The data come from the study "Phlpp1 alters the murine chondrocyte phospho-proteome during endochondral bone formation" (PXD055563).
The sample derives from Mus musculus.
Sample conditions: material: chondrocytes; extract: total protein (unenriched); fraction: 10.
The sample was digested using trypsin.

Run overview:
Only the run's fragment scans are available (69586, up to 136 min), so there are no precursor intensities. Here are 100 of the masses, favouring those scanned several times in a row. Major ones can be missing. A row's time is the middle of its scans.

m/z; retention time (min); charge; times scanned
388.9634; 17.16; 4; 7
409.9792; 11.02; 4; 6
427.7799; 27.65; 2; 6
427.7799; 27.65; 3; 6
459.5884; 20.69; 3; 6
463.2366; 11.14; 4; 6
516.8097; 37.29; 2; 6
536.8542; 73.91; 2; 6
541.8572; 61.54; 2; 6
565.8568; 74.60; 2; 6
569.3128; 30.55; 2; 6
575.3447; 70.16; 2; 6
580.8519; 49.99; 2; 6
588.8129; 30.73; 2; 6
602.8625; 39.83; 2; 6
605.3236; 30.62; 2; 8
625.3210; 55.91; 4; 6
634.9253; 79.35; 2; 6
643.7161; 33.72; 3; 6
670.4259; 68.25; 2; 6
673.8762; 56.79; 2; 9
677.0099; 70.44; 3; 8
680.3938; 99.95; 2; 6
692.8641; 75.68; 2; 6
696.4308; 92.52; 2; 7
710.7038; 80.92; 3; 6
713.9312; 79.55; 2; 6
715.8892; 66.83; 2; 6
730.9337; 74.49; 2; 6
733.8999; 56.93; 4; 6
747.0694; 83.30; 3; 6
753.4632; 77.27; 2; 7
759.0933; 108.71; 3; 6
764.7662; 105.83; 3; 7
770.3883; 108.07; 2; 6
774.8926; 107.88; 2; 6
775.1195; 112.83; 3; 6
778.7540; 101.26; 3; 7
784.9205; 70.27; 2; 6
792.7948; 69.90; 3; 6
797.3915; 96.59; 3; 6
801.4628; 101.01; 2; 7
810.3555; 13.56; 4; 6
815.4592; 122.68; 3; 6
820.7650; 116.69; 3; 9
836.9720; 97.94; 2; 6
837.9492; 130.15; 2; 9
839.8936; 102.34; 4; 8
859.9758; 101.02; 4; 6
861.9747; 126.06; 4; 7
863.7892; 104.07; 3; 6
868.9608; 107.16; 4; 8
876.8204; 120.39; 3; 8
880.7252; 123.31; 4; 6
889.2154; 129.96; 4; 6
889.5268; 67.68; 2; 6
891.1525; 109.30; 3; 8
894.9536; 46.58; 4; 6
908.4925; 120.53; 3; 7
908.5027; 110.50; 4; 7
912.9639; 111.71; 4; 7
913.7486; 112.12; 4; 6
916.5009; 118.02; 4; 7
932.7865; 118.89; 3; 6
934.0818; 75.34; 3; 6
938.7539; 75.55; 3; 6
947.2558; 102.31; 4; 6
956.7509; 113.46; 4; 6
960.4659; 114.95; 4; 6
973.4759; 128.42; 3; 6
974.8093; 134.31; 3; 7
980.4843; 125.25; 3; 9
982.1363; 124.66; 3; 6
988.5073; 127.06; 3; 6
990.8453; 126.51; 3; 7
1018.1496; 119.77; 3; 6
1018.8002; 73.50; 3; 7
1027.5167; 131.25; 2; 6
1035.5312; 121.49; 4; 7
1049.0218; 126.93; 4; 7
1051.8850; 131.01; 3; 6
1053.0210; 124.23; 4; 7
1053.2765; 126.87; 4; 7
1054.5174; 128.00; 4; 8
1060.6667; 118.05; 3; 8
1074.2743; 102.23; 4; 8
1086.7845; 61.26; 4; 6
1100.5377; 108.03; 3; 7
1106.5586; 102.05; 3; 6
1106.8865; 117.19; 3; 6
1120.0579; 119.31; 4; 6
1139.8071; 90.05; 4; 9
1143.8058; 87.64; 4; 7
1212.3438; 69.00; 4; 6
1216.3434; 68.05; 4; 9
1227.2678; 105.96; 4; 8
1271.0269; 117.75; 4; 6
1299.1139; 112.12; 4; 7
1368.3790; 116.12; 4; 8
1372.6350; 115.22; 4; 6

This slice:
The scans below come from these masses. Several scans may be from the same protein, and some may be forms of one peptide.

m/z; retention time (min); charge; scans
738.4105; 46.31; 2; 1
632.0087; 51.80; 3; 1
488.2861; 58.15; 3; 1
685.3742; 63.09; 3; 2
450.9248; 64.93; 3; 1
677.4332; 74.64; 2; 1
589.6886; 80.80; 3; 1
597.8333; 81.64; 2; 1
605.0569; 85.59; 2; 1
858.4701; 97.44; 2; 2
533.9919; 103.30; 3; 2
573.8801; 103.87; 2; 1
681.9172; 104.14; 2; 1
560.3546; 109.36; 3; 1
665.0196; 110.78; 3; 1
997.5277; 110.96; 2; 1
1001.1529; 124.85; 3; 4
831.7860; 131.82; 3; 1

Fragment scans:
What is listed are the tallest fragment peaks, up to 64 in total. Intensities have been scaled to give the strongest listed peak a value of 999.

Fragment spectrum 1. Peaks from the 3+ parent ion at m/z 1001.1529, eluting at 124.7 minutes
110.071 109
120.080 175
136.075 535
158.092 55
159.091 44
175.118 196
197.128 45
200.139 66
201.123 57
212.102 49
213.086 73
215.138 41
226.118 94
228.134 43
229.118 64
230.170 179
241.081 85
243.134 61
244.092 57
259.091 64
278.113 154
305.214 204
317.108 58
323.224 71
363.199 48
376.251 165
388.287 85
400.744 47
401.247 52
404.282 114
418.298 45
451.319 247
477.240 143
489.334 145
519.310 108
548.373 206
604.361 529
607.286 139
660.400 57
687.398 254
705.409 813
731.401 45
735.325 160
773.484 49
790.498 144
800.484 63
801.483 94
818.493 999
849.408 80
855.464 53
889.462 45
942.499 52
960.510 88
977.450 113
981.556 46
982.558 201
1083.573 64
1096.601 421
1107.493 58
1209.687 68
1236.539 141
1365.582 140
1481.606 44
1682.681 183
Candidate: [TMTpro]-ALDTLYNIISNDEEEELEENSTR - near certain
Protein: General vesicular transport factor p115 (Uso1, Q9Z1Z0)
Peak assignments: 136.075 (imm Y), 158.092 (y(1)-NH3+), 175.118 (y(1)+), 197.128 (TL-H2O internal), 200.139 (NI-CO internal), 201.123 (IS internal), 215.138 (TL internal), 228.134 (NI internal), 229.118 (LD internal), 241.081 (EE-H2O internal), 243.134 (EL internal), 244.092 (EN internal), 259.091 (EE internal), 278.113 (YN internal), 305.214 (tag ion), 317.108 (SND internal), 363.199 (y(3)+), 376.251 (b(1)+), 477.240 (y(4)+), 489.334 (b(2)+), 604.361 (b(3)+), 687.398 (b(4)-H2O+), 705.409 (b(4)+), 735.325 (y(6)+), 790.498 (a(5)+), 800.484 (b(5)-H2O+), 818.493 (b(5)+), 977.450 (y(8)+), 981.556 (b(6)+)

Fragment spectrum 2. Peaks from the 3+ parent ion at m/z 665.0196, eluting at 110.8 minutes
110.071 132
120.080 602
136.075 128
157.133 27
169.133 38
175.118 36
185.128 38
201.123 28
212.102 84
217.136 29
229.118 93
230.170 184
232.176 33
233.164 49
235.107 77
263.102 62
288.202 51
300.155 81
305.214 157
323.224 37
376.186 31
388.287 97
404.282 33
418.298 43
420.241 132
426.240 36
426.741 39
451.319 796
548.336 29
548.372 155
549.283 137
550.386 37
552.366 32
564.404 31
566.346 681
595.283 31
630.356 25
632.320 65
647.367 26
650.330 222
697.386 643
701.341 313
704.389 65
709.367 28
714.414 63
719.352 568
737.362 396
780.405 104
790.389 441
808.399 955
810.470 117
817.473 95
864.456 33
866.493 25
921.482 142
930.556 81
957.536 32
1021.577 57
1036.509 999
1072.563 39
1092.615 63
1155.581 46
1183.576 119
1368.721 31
Candidate: [TMTpro]-DETSAIDFLMDK[TMTpro] - near certain
Protein: UDP-glucose:glycoprotein glucosyltransferase 1 (Uggt2, E9Q4X2)
Peak assignments: 120.080 (imm F), 157.133 (AI-CO internal), 185.128 (AI internal), 201.123 (ID-CO internal), 229.118 (ID internal), 235.107 (DF-CO internal), 263.102 (DF internal), 300.155 (AID internal), 305.214 (tag ion), 376.186 (IDF internal), 420.241 (b(1)+), 451.319 (y(1)+), 548.336 (y(2)-H2O+), 549.283 (b(2)+), 566.346 (y(2)+), 632.320 (b(3)-H2O+), 650.330 (b(3)+), 697.386 (y(3)+), 709.367 (a(4)+), 719.352 (b(4)-H2O+), 737.362 (b(4)+), 780.405 (a(5)+), 790.389 (b(5)-H2O+), 808.399 (b(5)+), 810.470 (y(4)+), 921.482 (b(6)+), 957.536 (y(5)+), 1036.509 (b(7)+), 1072.563 (y(6)+), 1155.581 (a(8)+), 1183.576 (b(8)+)

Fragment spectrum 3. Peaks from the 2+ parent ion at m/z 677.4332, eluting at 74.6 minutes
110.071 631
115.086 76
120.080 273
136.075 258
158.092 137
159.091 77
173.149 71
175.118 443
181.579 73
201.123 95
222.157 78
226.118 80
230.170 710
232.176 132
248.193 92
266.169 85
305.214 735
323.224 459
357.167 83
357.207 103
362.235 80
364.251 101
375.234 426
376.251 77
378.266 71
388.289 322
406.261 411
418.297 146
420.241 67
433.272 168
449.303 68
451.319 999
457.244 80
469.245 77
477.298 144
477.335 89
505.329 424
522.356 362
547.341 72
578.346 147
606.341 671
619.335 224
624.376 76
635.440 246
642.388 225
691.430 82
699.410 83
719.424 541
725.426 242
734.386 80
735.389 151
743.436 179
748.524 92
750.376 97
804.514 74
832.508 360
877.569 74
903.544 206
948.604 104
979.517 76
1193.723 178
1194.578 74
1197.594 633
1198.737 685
Candidate: [TMTpro]-TAELLAK[TMTpro] - near certain
Protein: RNA polymerase-associated protein RTF1 homolog (Rtf1, A2AQ19)
Peak assignments: 305.214 (tag ion), 378.266 (a(1)+), 406.261 (b(1)+), 449.303 (a(2)+), 451.319 (y(1)+), 477.298 (b(2)+), 505.329 (y(2)-NH3+), 522.356 (y(2)+), 578.346 (a(3)+), 606.341 (b(3)+), 635.440 (y(3)+), 691.430 (a(4)+), 719.424 (b(4)+), 748.524 (y(4)+), 804.514 (a(5)+), 832.508 (b(5)+), 877.569 (y(5)+), 903.544 (b(6)+), 948.604 (y(6)+)

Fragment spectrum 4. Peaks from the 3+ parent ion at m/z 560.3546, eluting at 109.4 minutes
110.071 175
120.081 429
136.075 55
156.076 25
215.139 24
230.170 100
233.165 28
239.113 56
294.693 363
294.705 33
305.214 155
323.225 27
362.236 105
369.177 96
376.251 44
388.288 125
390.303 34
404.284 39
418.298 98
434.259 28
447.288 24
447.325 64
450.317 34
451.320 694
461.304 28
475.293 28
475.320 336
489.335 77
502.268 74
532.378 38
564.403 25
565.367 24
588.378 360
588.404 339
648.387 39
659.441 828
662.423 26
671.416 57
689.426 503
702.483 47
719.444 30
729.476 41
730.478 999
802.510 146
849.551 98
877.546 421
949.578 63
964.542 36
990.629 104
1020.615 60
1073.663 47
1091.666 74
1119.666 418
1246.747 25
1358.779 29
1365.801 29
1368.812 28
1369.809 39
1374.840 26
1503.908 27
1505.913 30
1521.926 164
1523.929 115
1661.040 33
Candidate: [TMTpro]-GILAAFLTHK[TMTpro] - near certain
Protein: UDP-glucose:glycoprotein glucosyltransferase 1 (Uggt2, E9Q4X2)
Peak assignments: 110.071 (imm H), 120.081 (imm F), 215.139 (LT internal), 239.113 (TH internal), 294.693 (y(2)++), 305.214 (tag ion), 362.236 (b(1)+), 447.325 (a(2)+), 451.320 (y(1)+), 475.293 (y(5)++), 475.320 (b(2)+), 588.378 (y(2)+), 588.404 (b(3)+), 659.441 (b(4)+), 671.416 (y(3)-H2O+), 689.426 (y(3)+), 702.483 (a(5)+), 730.478 (b(5)+), 802.510 (y(4)+), 849.551 (a(6)+), 877.546 (b(6)+), 949.578 (y(5)+), 990.629 (b(7)+), 1020.615 (y(6)+), 1073.663 (b(8)-H2O+)

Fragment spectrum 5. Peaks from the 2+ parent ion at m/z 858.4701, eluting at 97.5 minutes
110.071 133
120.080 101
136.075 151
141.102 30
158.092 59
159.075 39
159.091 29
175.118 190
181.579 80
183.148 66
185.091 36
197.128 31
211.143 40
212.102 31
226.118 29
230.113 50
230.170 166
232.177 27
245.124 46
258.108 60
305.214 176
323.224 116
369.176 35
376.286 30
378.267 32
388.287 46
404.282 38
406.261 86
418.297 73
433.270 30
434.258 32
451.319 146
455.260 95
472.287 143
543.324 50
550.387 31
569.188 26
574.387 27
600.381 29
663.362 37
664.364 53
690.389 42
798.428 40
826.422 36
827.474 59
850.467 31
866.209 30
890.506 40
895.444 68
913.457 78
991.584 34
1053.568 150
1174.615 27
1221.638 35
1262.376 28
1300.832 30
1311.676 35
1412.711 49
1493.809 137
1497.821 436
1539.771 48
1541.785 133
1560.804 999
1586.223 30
Candidate: [TMTpro]-TQEYSIFAPLSR - near certain
Protein: Low-density lipoprotein receptor-related protein 10 (Lrp10, Q7TQH7)
Peak assignments: 120.080 (imm F), 136.075 (imm Y), 158.092 (y(1)-NH3+), 175.118 (y(1)+), 245.124 (y(2)-NH3+), 305.214 (tag ion), 378.267 (a(1)+), 406.261 (b(1)+), 455.260 (y(4)-NH3+), 472.287 (y(4)+), 543.324 (y(5)+), 663.362 (b(3)+), 690.389 (y(6)+), 798.428 (a(4)+), 826.422 (b(4)+), 890.506 (y(8)+), 895.444 (b(5)-H2O+), 913.457 (b(5)+), 1053.568 (y(9)+)

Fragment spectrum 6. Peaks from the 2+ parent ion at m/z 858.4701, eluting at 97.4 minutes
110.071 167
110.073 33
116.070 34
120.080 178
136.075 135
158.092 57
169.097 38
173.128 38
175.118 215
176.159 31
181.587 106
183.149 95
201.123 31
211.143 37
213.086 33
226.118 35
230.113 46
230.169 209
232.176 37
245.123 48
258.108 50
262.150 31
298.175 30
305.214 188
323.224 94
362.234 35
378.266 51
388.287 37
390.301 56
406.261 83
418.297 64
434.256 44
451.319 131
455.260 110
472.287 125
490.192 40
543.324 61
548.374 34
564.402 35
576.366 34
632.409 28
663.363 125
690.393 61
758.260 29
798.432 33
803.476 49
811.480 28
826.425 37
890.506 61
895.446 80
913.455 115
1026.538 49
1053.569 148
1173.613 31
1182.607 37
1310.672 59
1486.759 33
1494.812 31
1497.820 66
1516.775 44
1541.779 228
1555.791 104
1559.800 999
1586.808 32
The same precursor as scan 5 and at about the same time. The peaks in common include that scan's b(4)+, b(5)+, y(1)+, y(4)+, y(5)+, y(6)+, y(8)+ and y(9)+.
Candidate: [TMTpro]-TQEYSIFAPLSR - near certain
Protein: Low-density lipoprotein receptor-related protein 10 (Lrp10, Q7TQH7)
Peak assignments: 120.080 (imm F), 136.075 (imm Y), 158.092 (y(1)-NH3+), 175.118 (y(1)+), 245.123 (y(2)-NH3+), 262.150 (y(2)+), 298.175 (PLS internal), 305.214 (tag ion), 378.266 (a(1)+), 406.261 (b(1)+), 455.260 (y(4)-NH3+), 472.287 (y(4)+), 543.324 (y(5)+), 663.363 (b(3)+), 690.393 (y(6)+), 798.432 (a(4)+), 803.476 (y(7)+), 826.425 (b(4)+), 890.506 (y(8)+), 895.446 (b(5)-H2O+), 913.455 (b(5)+), 1026.538 (b(6)+), 1053.569 (y(9)+), 1173.613 (b(7)+), 1182.607 (y(10)+), 1310.672 (y(11)+)

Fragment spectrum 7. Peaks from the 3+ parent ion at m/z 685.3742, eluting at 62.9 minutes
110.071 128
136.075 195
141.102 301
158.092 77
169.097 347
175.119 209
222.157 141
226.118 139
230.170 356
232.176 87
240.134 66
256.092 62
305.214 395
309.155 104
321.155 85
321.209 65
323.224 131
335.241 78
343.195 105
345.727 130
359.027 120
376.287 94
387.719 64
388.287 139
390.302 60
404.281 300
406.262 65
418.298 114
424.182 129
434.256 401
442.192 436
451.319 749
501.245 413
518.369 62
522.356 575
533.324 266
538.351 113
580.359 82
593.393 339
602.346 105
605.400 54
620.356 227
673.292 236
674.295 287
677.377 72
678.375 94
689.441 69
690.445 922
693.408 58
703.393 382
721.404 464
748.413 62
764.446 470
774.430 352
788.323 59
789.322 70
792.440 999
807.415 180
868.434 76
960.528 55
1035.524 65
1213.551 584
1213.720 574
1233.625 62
Candidate: [TMTpro]-EVSTAPAGTDMPAAK[TMTpro] - near certain
Protein: Polycomb protein EED (Eed, Q921E6)
Peak assignments: 141.102 (AP-CO internal), 169.097 (AP internal), 226.118 (PAG internal), 240.134 (APA internal), 305.214 (tag ion), 345.727 (y(4)++), 406.262 (a(1)+), 434.256 (b(1)+), 442.192 (PAGTD internal), 451.319 (y(1)+), 522.356 (y(2)+), 533.324 (b(2)+), 593.393 (y(3)+), 602.346 (b(3)-H2O+), 620.356 (b(3)+), 690.445 (y(4)+), 693.408 (a(4)+), 703.393 (b(4)-H2O+), 721.404 (b(4)+), 764.446 (a(5)+), 774.430 (b(5)-H2O+), 792.440 (b(5)+), 960.528 (b(7)+), 1233.625 (b(10)+)

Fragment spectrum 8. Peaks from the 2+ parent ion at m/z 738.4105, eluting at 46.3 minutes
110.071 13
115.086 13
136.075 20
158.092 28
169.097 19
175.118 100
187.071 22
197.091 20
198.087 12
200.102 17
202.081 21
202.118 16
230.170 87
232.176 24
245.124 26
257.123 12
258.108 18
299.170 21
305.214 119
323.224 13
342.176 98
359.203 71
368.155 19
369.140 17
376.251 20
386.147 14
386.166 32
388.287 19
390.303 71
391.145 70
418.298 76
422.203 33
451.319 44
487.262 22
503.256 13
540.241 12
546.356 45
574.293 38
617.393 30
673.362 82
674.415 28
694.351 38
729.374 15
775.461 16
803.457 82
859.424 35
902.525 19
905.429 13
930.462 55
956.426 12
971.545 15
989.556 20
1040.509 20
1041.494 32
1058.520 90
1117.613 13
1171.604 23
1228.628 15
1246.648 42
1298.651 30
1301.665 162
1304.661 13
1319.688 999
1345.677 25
Candidate: [TMTpro]-IQAGEVSQPSR - near certain
Protein: Partner of Y14 and mago (Pym1, Q8CHP5)
Peak assignments: 158.092 (y(1)-NH3+), 175.118 (y(1)+), 245.124 (y(2)-NH3+), 257.123 (QAG internal), 258.108 (AGE internal), 305.214 (tag ion), 342.176 (y(3)-NH3+), 359.203 (y(3)+), 386.166 (QAGE internal), 390.303 (a(1)+), 418.298 (b(1)+), 487.262 (y(4)+), 546.356 (b(2)+), 574.293 (y(5)+), 617.393 (b(3)+), 673.362 (y(6)+), 674.415 (b(4)+), 775.461 (a(5)+), 803.457 (b(5)+), 859.424 (y(8)+), 902.525 (b(6)+), 930.462 (y(9)+), 971.545 (b(7)-H2O+), 989.556 (b(7)+), 1040.509 (y(10)-H2O+), 1041.494 (y(10)-NH3+), 1058.520 (y(10)+), 1117.613 (b(8)+)

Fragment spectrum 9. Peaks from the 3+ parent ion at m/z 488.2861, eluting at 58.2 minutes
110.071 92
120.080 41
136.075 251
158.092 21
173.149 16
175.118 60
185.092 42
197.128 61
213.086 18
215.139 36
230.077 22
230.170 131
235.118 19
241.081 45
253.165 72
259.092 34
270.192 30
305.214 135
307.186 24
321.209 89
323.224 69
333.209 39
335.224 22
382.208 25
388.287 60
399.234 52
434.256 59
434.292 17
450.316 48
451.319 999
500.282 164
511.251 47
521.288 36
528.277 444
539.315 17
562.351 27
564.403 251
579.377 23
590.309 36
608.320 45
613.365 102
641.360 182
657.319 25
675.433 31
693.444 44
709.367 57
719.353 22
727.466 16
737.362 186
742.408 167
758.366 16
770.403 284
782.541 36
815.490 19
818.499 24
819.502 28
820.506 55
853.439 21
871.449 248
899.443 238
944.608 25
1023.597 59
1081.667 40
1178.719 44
Candidate: LREEIEELK[TMTpro] - near certain
Protein: General vesicular transport factor p115 (Uso1, Q9Z1Z0)
Peak assignments: 241.081 (EE-H2O internal), 253.165 (b(2)-NH3+), 259.092 (EE internal), 270.192 (b(2)+), 305.214 (tag ion), 382.208 (b(3)-NH3+), 399.234 (b(3)+), 434.292 (y(1)-NH3+), 451.319 (y(1)+), 500.282 (a(4)+), 511.251 (b(4)-NH3+), 528.277 (b(4)+), 564.403 (y(2)+), 613.365 (a(5)+), 641.360 (b(5)+), 675.433 (y(3)-H2O+), 693.444 (y(3)+), 742.408 (a(6)+), 770.403 (b(6)+), 871.449 (a(7)+), 899.443 (b(7)+)

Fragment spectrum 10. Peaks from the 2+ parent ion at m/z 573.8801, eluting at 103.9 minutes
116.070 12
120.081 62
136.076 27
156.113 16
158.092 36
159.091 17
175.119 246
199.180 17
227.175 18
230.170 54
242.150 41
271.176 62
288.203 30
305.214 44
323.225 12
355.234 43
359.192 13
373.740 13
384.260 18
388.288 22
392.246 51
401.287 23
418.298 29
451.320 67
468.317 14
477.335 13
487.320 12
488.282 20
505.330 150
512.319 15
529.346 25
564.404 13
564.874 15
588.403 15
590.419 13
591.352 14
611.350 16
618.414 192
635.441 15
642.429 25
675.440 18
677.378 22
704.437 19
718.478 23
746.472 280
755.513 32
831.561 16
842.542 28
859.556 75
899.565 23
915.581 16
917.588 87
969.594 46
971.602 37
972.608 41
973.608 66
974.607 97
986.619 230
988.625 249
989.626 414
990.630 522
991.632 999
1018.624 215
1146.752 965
Candidate: [TMTpro]-SLLQILR - near certain
Protein: Low-density lipoprotein receptor-related protein 10 (Lrp10, Q7TQH7)
Peak assignments: 158.092 (y(1)-NH3+), 175.119 (y(1)+), 271.176 (y(2)-NH3+), 288.203 (y(2)+), 305.214 (tag ion), 355.234 (LLQ internal), 384.260 (y(3)-NH3+), 392.246 (b(1)+), 401.287 (y(3)+), 468.317 (LLQI internal), 477.335 (a(2)+), 487.320 (b(2)-H2O+), 505.330 (b(2)+), 512.319 (y(4)-NH3+), 529.346 (y(4)+), 564.874 (precursor-H2O++), 590.419 (a(3)+), 618.414 (b(3)+), 642.429 (y(5)+), 718.478 (a(4)+), 746.472 (b(4)+), 755.513 (y(6)+), 831.561 (a(5)+), 859.556 (b(5)+), 1146.752 (precursor+)

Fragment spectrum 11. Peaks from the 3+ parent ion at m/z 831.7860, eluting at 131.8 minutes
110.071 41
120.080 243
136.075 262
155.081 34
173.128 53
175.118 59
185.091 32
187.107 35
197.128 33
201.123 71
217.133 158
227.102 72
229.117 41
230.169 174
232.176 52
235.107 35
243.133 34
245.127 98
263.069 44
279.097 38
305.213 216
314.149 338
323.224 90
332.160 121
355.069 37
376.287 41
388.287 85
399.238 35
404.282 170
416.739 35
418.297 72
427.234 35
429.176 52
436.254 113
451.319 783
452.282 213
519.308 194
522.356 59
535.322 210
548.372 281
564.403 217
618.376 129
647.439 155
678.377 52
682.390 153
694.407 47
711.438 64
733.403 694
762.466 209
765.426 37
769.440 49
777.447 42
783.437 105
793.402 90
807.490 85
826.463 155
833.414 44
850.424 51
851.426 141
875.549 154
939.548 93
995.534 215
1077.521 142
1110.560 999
Candidate: [TMTpro]-VDVDVYDPFSILDM[Oxidation]LK[TMTpro] - near certain
Protein: UDP-glucose:glycoprotein glucosyltransferase 1 (Uggt2, E9Q4X2)
Peak assignments: 120.080 (imm F), 136.075 (imm Y), 173.128 (SI-CO internal), 201.123 (SI internal), 217.133 (PF-CO internal), 229.117 (LD internal), 235.107 (FS internal), 245.127 (PF internal), 263.069 (DM[Oxidation] internal), 279.097 (YD internal), 305.213 (tag ion), 314.149 (PFS-H2O internal), 332.160 (PFS internal), 376.287 (a(1)+), 404.282 (b(1)+), 451.319 (y(1)+), 519.308 (b(2)+), 564.403 (y(2)+), 618.376 (b(3)+), 647.439 (y(3)-CH4SO+), 694.407 (y(3)-NH3+), 711.438 (y(3)+), 733.403 (b(4)+), 762.466 (y(4)-CH4SO+), 826.463 (y(4)+), 875.549 (y(5)-CH4SO+), 939.548 (y(5)+), 995.534 (b(6)+), 1110.560 (b(7)+)

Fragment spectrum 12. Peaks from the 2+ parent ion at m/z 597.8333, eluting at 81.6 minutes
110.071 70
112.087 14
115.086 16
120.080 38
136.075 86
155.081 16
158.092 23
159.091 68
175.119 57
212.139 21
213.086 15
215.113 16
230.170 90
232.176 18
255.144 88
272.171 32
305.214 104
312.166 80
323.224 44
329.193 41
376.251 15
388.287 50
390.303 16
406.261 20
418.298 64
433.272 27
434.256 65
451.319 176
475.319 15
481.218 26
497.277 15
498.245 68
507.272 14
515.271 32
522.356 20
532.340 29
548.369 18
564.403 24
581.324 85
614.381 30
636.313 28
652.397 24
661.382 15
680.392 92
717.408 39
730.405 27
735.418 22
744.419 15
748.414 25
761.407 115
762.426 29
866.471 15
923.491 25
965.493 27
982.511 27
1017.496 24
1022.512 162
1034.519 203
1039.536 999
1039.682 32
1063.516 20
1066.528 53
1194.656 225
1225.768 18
Candidate: [TMTpro]-EFVWGPR - near certain
Protein: Opioid growth factor receptor (Ogfr, Q99PG2)
Peak assignments: 112.087 (imm R-NH3), 120.080 (imm F), 158.092 (y(1)-NH3+), 159.091 (imm W), 175.119 (y(1)+), 255.144 (y(2)-NH3+), 272.171 (y(2)+), 305.214 (tag ion), 312.166 (y(3)-NH3+), 329.193 (y(3)+), 406.261 (a(1)+), 434.256 (b(1)+), 498.245 (y(4)-NH3+), 515.271 (y(4)+), 581.324 (b(2)+), 652.397 (a(3)+), 680.392 (b(3)+), 761.407 (y(6)+), 866.471 (b(4)+), 923.491 (b(5)+), 1194.656 (precursor+)

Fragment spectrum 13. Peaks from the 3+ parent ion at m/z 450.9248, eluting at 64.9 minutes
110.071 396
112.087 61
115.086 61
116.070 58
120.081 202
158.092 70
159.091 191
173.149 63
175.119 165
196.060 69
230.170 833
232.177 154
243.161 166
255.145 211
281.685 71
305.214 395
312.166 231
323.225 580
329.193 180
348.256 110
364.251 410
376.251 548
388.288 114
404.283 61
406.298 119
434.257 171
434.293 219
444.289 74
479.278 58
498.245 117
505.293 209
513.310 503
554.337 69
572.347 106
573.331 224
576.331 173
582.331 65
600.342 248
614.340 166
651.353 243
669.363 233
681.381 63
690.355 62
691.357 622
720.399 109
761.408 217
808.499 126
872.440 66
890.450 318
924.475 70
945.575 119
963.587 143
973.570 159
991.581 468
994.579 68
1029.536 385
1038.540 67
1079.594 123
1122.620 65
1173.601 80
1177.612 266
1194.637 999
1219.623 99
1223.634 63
Compared with scan 12, the neutral mass is about 156.10 Da heavier. Recurring here: that scan's y(1)+, y(3)+ and y(6)+. Shifted by that mass: that scan's b(5)+ to 1079.594 (b(6)+ here).
Candidate: [TMTpro]-REFVWGPR - near certain
Protein: Opioid growth factor receptor (Ogfr, Q99PG2)
Peak assignments: 112.087 (imm R-NH3), 120.081 (imm F), 158.092 (y(1)-NH3+), 159.091 (imm W), 175.119 (y(1)+), 255.145 (y(2)-NH3+), 305.214 (tag ion), 312.166 (y(3)-NH3+), 329.193 (y(3)+), 498.245 (y(4)-NH3+), 572.347 (b(2)-H2O+), 573.331 (b(2)-NH3+), 614.340 (y(5)+), 720.399 (b(3)-NH3+), 761.408 (y(6)+), 872.440 (y(7)-H2O+), 890.450 (y(7)+), 1079.594 (b(6)+)

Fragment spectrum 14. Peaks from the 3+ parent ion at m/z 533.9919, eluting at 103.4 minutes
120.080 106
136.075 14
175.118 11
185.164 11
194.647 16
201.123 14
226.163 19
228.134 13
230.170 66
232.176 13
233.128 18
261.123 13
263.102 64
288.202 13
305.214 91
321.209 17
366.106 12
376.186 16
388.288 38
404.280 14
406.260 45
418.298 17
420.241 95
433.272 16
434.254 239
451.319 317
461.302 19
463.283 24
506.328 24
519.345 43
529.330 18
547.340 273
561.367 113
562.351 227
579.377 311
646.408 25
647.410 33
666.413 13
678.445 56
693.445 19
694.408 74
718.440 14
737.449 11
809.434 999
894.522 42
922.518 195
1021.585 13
Candidate: [TMTpro]-EIFDLVQK[TMTpro] - near certain
Protein: E3 ubiquitin-protein ligase RNF149 (Rnf149, Q3U2C5)
Peak assignments: 120.080 (imm F), 226.163 (y(1)++), 228.134 (VQ internal), 263.102 (FD internal), 305.214 (tag ion), 376.186 (IFD internal), 406.260 (a(1)+), 434.254 (b(1)+), 451.319 (y(1)+), 519.345 (a(2)+), 529.330 (b(2)-H2O+), 547.340 (b(2)+), 561.367 (y(2)-H2O+), 562.351 (y(2)-NH3+), 579.377 (y(2)+), 666.413 (a(3)+), 678.445 (y(3)+), 694.408 (b(3)+), 809.434 (b(4)+), 894.522 (a(5)+), 922.518 (b(5)+), 1021.585 (b(6)+)

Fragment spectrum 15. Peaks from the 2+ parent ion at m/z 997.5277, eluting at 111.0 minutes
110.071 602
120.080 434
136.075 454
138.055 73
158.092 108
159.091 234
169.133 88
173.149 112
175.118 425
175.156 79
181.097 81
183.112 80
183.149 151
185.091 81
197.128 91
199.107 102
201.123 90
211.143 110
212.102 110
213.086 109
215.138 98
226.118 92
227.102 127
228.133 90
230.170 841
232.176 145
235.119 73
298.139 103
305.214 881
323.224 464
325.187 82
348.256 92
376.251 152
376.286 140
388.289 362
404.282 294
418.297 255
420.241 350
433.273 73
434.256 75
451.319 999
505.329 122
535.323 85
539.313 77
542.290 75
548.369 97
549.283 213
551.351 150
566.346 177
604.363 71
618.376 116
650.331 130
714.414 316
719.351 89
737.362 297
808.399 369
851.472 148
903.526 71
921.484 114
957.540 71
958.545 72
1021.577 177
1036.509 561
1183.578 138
Candidate: [TMTpro]-DETSAIDFLMDK[TMTpro] as its M+1 isotope - near certain
Protein: UDP-glucose:glycoprotein glucosyltransferase 1 (Uggt2, E9Q4X2)
Peak assignments: 120.080 (imm F), 305.214 (tag ion), 420.241 (b(1)+), 451.319 (y(1)+), 549.283 (b(2)+), 566.346 (y(2)+), 650.331 (b(3)+), 719.351 (b(4)-H2O+), 737.362 (b(4)+), 808.399 (b(5)+), 921.484 (b(6)+), 957.540 (y(5)+), 958.545 (y(5)+ M+1), 1036.509 (b(7)+), 1183.578 (b(8)+)

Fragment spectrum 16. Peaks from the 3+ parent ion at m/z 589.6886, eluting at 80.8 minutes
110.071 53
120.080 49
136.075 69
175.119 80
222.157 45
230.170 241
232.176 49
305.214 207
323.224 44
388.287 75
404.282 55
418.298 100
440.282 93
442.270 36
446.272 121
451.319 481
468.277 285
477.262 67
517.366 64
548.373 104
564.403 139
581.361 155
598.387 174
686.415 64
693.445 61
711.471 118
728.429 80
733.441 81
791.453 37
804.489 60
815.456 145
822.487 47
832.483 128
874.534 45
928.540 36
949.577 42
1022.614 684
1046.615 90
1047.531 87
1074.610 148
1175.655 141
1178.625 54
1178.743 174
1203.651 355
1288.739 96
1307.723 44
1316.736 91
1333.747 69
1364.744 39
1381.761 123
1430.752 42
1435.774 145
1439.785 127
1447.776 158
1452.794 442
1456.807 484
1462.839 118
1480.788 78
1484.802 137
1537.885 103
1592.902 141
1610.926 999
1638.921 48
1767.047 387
Compared with scan 9, the neutral mass is about 304.21 Da heavier. The peaks in common include scan 9's y(1)+, y(2)+ and y(3)+. Moved by the same mass: scan 9's b(4)+ to 832.483, b(6)+ to 1074.610, b(7)+ to 1203.651.
Candidate: [TMTpro]-LREEIEELK[TMTpro] - near certain
Protein: General vesicular transport factor p115 (Uso1, Q9Z1Z0)
Peak assignments: 305.214 (tag ion), 418.298 (b(1)+), 451.319 (y(1)+), 564.403 (y(2)+), 686.415 (b(3)-NH3+), 693.445 (y(3)+), 804.489 (a(4)+), 815.456 (b(4)-NH3+), 822.487 (y(4)+), 832.483 (b(4)+), 928.540 (b(5)-NH3+), 1046.615 (a(6)+), 1074.610 (b(6)+), 1175.655 (y(7)-H2O+), 1203.651 (b(7)+), 1288.739 (a(8)+), 1316.736 (b(8)+), 1767.047 (precursor+)

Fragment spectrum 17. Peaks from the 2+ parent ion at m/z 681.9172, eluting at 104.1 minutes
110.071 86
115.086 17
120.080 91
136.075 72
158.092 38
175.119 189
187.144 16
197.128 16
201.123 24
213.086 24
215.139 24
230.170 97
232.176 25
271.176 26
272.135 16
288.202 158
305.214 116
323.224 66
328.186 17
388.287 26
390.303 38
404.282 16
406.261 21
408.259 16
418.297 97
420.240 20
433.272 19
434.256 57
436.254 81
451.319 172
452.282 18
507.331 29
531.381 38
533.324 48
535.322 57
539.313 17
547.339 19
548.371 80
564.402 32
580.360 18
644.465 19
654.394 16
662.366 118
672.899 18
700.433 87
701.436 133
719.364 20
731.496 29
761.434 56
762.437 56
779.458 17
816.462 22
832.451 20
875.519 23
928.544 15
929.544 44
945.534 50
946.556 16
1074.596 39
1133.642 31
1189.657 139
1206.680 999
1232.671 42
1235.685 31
Candidate: [TMTpro]-LLLSEQLSR - likely
Protein: Huntingtin (Htt, P42859), if the peptide is right
Peak assignments: 158.092 (y(1)-NH3+), 175.119 (y(1)+), 305.214 (tag ion), 390.303 (a(1)+), 418.297 (b(1)+), 531.381 (b(2)+), 644.465 (b(3)+), 719.364 (y(6)+), 731.496 (b(4)+), 832.451 (y(7)+), 945.534 (y(8)+)
Another precursor seems to contribute: [TMTpro]-ELDVLAELR [z=2] - 288.202 (y(2)+), 547.339 (b(2)+), 662.366 (b(3)+), 700.433 (y(6)+), 761.434 (b(4)+), 928.544 (y(8)+), 1074.596 (b(7)+)

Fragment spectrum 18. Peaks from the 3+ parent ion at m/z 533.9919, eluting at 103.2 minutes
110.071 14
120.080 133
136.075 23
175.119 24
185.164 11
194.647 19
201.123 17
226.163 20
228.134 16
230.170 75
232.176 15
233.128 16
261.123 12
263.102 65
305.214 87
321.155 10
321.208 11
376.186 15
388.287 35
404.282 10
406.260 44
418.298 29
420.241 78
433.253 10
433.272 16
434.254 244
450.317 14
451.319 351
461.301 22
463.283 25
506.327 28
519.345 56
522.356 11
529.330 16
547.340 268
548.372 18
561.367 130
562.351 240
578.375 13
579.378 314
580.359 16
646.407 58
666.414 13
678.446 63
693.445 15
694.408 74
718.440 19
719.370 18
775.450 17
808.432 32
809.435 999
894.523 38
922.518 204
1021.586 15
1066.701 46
The same precursor as scan 14 and at about the same time. Shared peaks include that scan's b(3)+, b(4)+, b(5)+, b(6)+, y(1)+, y(1)++, y(2)+ and y(3)+.
Candidate: [TMTpro]-EIFDLVQK[TMTpro] - near certain
Protein: E3 ubiquitin-protein ligase RNF149 (Rnf149, Q3U2C5)
Peak assignments: 120.080 (imm F), 226.163 (y(1)++), 228.134 (VQ internal), 263.102 (FD internal), 305.214 (tag ion), 376.186 (IFD internal), 406.260 (a(1)+), 434.254 (b(1)+), 451.319 (y(1)+), 519.345 (a(2)+), 529.330 (b(2)-H2O+), 547.340 (b(2)+), 561.367 (y(2)-H2O+), 562.351 (y(2)-NH3+), 579.378 (y(2)+), 666.414 (a(3)+), 678.446 (y(3)+), 694.408 (b(3)+), 809.435 (b(4)+), 894.523 (a(5)+), 922.518 (b(5)+), 1021.586 (b(6)+)

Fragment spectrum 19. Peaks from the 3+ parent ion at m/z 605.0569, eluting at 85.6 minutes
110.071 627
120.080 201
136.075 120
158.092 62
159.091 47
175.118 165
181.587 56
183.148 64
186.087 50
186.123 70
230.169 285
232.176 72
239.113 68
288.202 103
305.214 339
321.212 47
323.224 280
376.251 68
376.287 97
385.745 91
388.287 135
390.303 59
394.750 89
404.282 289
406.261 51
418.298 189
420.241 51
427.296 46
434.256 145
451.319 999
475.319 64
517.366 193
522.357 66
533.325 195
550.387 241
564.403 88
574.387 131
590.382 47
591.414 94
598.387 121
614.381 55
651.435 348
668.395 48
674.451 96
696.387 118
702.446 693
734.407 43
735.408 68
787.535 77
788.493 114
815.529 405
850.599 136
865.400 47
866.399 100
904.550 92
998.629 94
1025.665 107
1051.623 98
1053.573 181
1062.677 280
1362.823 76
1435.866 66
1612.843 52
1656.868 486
Candidate: [TMTpro]-VIGQLPLHTVK[TMTpro] - near certain
Protein: E3 ubiquitin-protein ligase RNF149 (Rnf149, Q3U2C5)
Peak assignments: 110.071 (imm H), 158.092 (GQ-CO internal), 186.087 (GQ internal), 239.113 (HT internal), 305.214 (tag ion), 376.287 (a(1)+), 385.745 (y(4)-H2O++), 394.750 (y(4)++), 404.282 (b(1)+), 451.319 (y(1)+), 517.366 (b(2)+), 550.387 (y(2)+), 574.387 (b(3)+), 651.435 (y(3)+), 674.451 (a(4)+), 702.446 (b(4)+), 787.535 (a(5)+), 788.493 (y(4)+), 815.529 (b(5)+), 998.629 (y(6)+), 1025.665 (b(7)+)

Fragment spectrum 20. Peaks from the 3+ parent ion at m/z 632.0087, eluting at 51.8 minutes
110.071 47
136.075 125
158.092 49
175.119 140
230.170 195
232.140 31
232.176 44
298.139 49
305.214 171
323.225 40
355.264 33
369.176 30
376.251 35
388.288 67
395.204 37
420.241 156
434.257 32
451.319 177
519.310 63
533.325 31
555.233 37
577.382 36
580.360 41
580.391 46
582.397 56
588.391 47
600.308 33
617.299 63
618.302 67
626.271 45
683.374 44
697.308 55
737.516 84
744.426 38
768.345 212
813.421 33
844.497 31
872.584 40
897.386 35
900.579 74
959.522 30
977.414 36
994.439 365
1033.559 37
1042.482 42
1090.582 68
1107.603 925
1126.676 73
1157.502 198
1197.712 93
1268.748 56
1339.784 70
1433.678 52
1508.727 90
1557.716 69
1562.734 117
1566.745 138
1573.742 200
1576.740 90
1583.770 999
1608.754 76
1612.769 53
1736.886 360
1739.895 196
Candidate: [TMTpro]-K[TMTpro]YPEAAAC[Carbamidomethyl]YGR - near certain
Protein: E3 ubiquitin-protein ligase CHIP (Stub1, Q9WUD1)
Peak assignments: 136.075 (imm Y), 158.092 (y(1)-NH3+), 175.119 (y(1)+), 232.140 (y(2)+), 298.139 (PEA internal), 305.214 (tag ion), 369.176 (PEAA internal), 395.204 (y(3)+), 555.233 (y(4)+), 626.271 (y(5)+), 697.308 (y(6)+), 737.516 (b(1)+), 768.345 (y(7)+), 872.584 (a(2)+), 897.386 (y(8)+), 900.579 (b(2)+), 977.414 (y(9)-NH3+), 994.439 (y(9)+), 1126.676 (b(4)+), 1157.502 (y(10)+), 1197.712 (b(5)+), 1268.748 (b(6)+), 1339.784 (b(7)+)

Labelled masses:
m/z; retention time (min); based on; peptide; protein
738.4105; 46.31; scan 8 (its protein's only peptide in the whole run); [TMTpro]-IQAGEVSQPSR; Pym1 (rests on one peptide)
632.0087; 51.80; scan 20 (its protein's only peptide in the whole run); [TMTpro]-K[TMTpro]YPEAAAC[Carbamidomethyl]YGR; Stub1 (rests on one peptide)
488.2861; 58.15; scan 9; LREEIEELK[TMTpro]; Uso1
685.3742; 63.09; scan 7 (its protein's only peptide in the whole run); [TMTpro]-EVSTAPAGTDMPAAK[TMTpro]; Eed (rests on one peptide)
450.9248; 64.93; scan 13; [TMTpro]-REFVWGPR; Ogfr
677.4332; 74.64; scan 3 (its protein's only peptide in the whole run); [TMTpro]-TAELLAK[TMTpro]; Rtf1 (rests on one peptide)
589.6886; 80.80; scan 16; [TMTpro]-LREEIEELK[TMTpro]; Uso1
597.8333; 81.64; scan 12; [TMTpro]-EFVWGPR; Ogfr
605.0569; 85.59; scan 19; [TMTpro]-VIGQLPLHTVK[TMTpro]; Rnf149
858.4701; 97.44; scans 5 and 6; [TMTpro]-TQEYSIFAPLSR; Lrp10
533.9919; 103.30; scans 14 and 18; [TMTpro]-EIFDLVQK[TMTpro]; Rnf149
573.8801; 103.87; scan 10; [TMTpro]-SLLQILR; Lrp10
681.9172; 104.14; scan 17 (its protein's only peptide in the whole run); [TMTpro]-LLLSEQLSR (uncertain); Htt, if the peptide is right (rests on one peptide)
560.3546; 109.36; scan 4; [TMTpro]-GILAAFLTHK[TMTpro]; Uggt2
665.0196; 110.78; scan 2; [TMTpro]-DETSAIDFLMDK[TMTpro]; Uggt2
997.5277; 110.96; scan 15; [TMTpro]-DETSAIDFLMDK[TMTpro] as its M+1 isotope; Uggt2
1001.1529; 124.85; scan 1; [TMTpro]-ALDTLYNIISNDEEEELEENSTR; Uso1
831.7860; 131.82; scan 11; [TMTpro]-VDVDVYDPFSILDM[Oxidation]LK[TMTpro]; Uggt2

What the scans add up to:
- Scans 1, 9 and 16: 2 peptides of General vesicular transport factor p115 (Uso1, Q9Z1Z0). These scans cover residues 82-104 and 735-743 of its 959 residues.
- Scans 2, 4, 11 and 15: 3 peptides of UDP-glucose:glycoprotein glucosyltransferase 1 (Uggt2, E9Q4X2). These scans cover residues 377-392, 654-665 and 782-791 of its 1504 residues.
- Scans 5, 6 and 10: 2 peptides of Low-density lipoprotein receptor-related protein 10 (Lrp10, Q7TQH7). These scans cover residues 472-483 and 528-534 of its 713 residues.
- Scans 12 and 13: 2 peptides of Opioid growth factor receptor (Ogfr, Q99PG2). These scans cover residues 272-279 of its 633 residues.
- Scans 14, 18 and 19: 2 peptides of E3 ubiquitin-protein ligase RNF149 (Rnf149, Q3U2C5). These scans cover residues 166-173 and 242-252 of its 394 residues.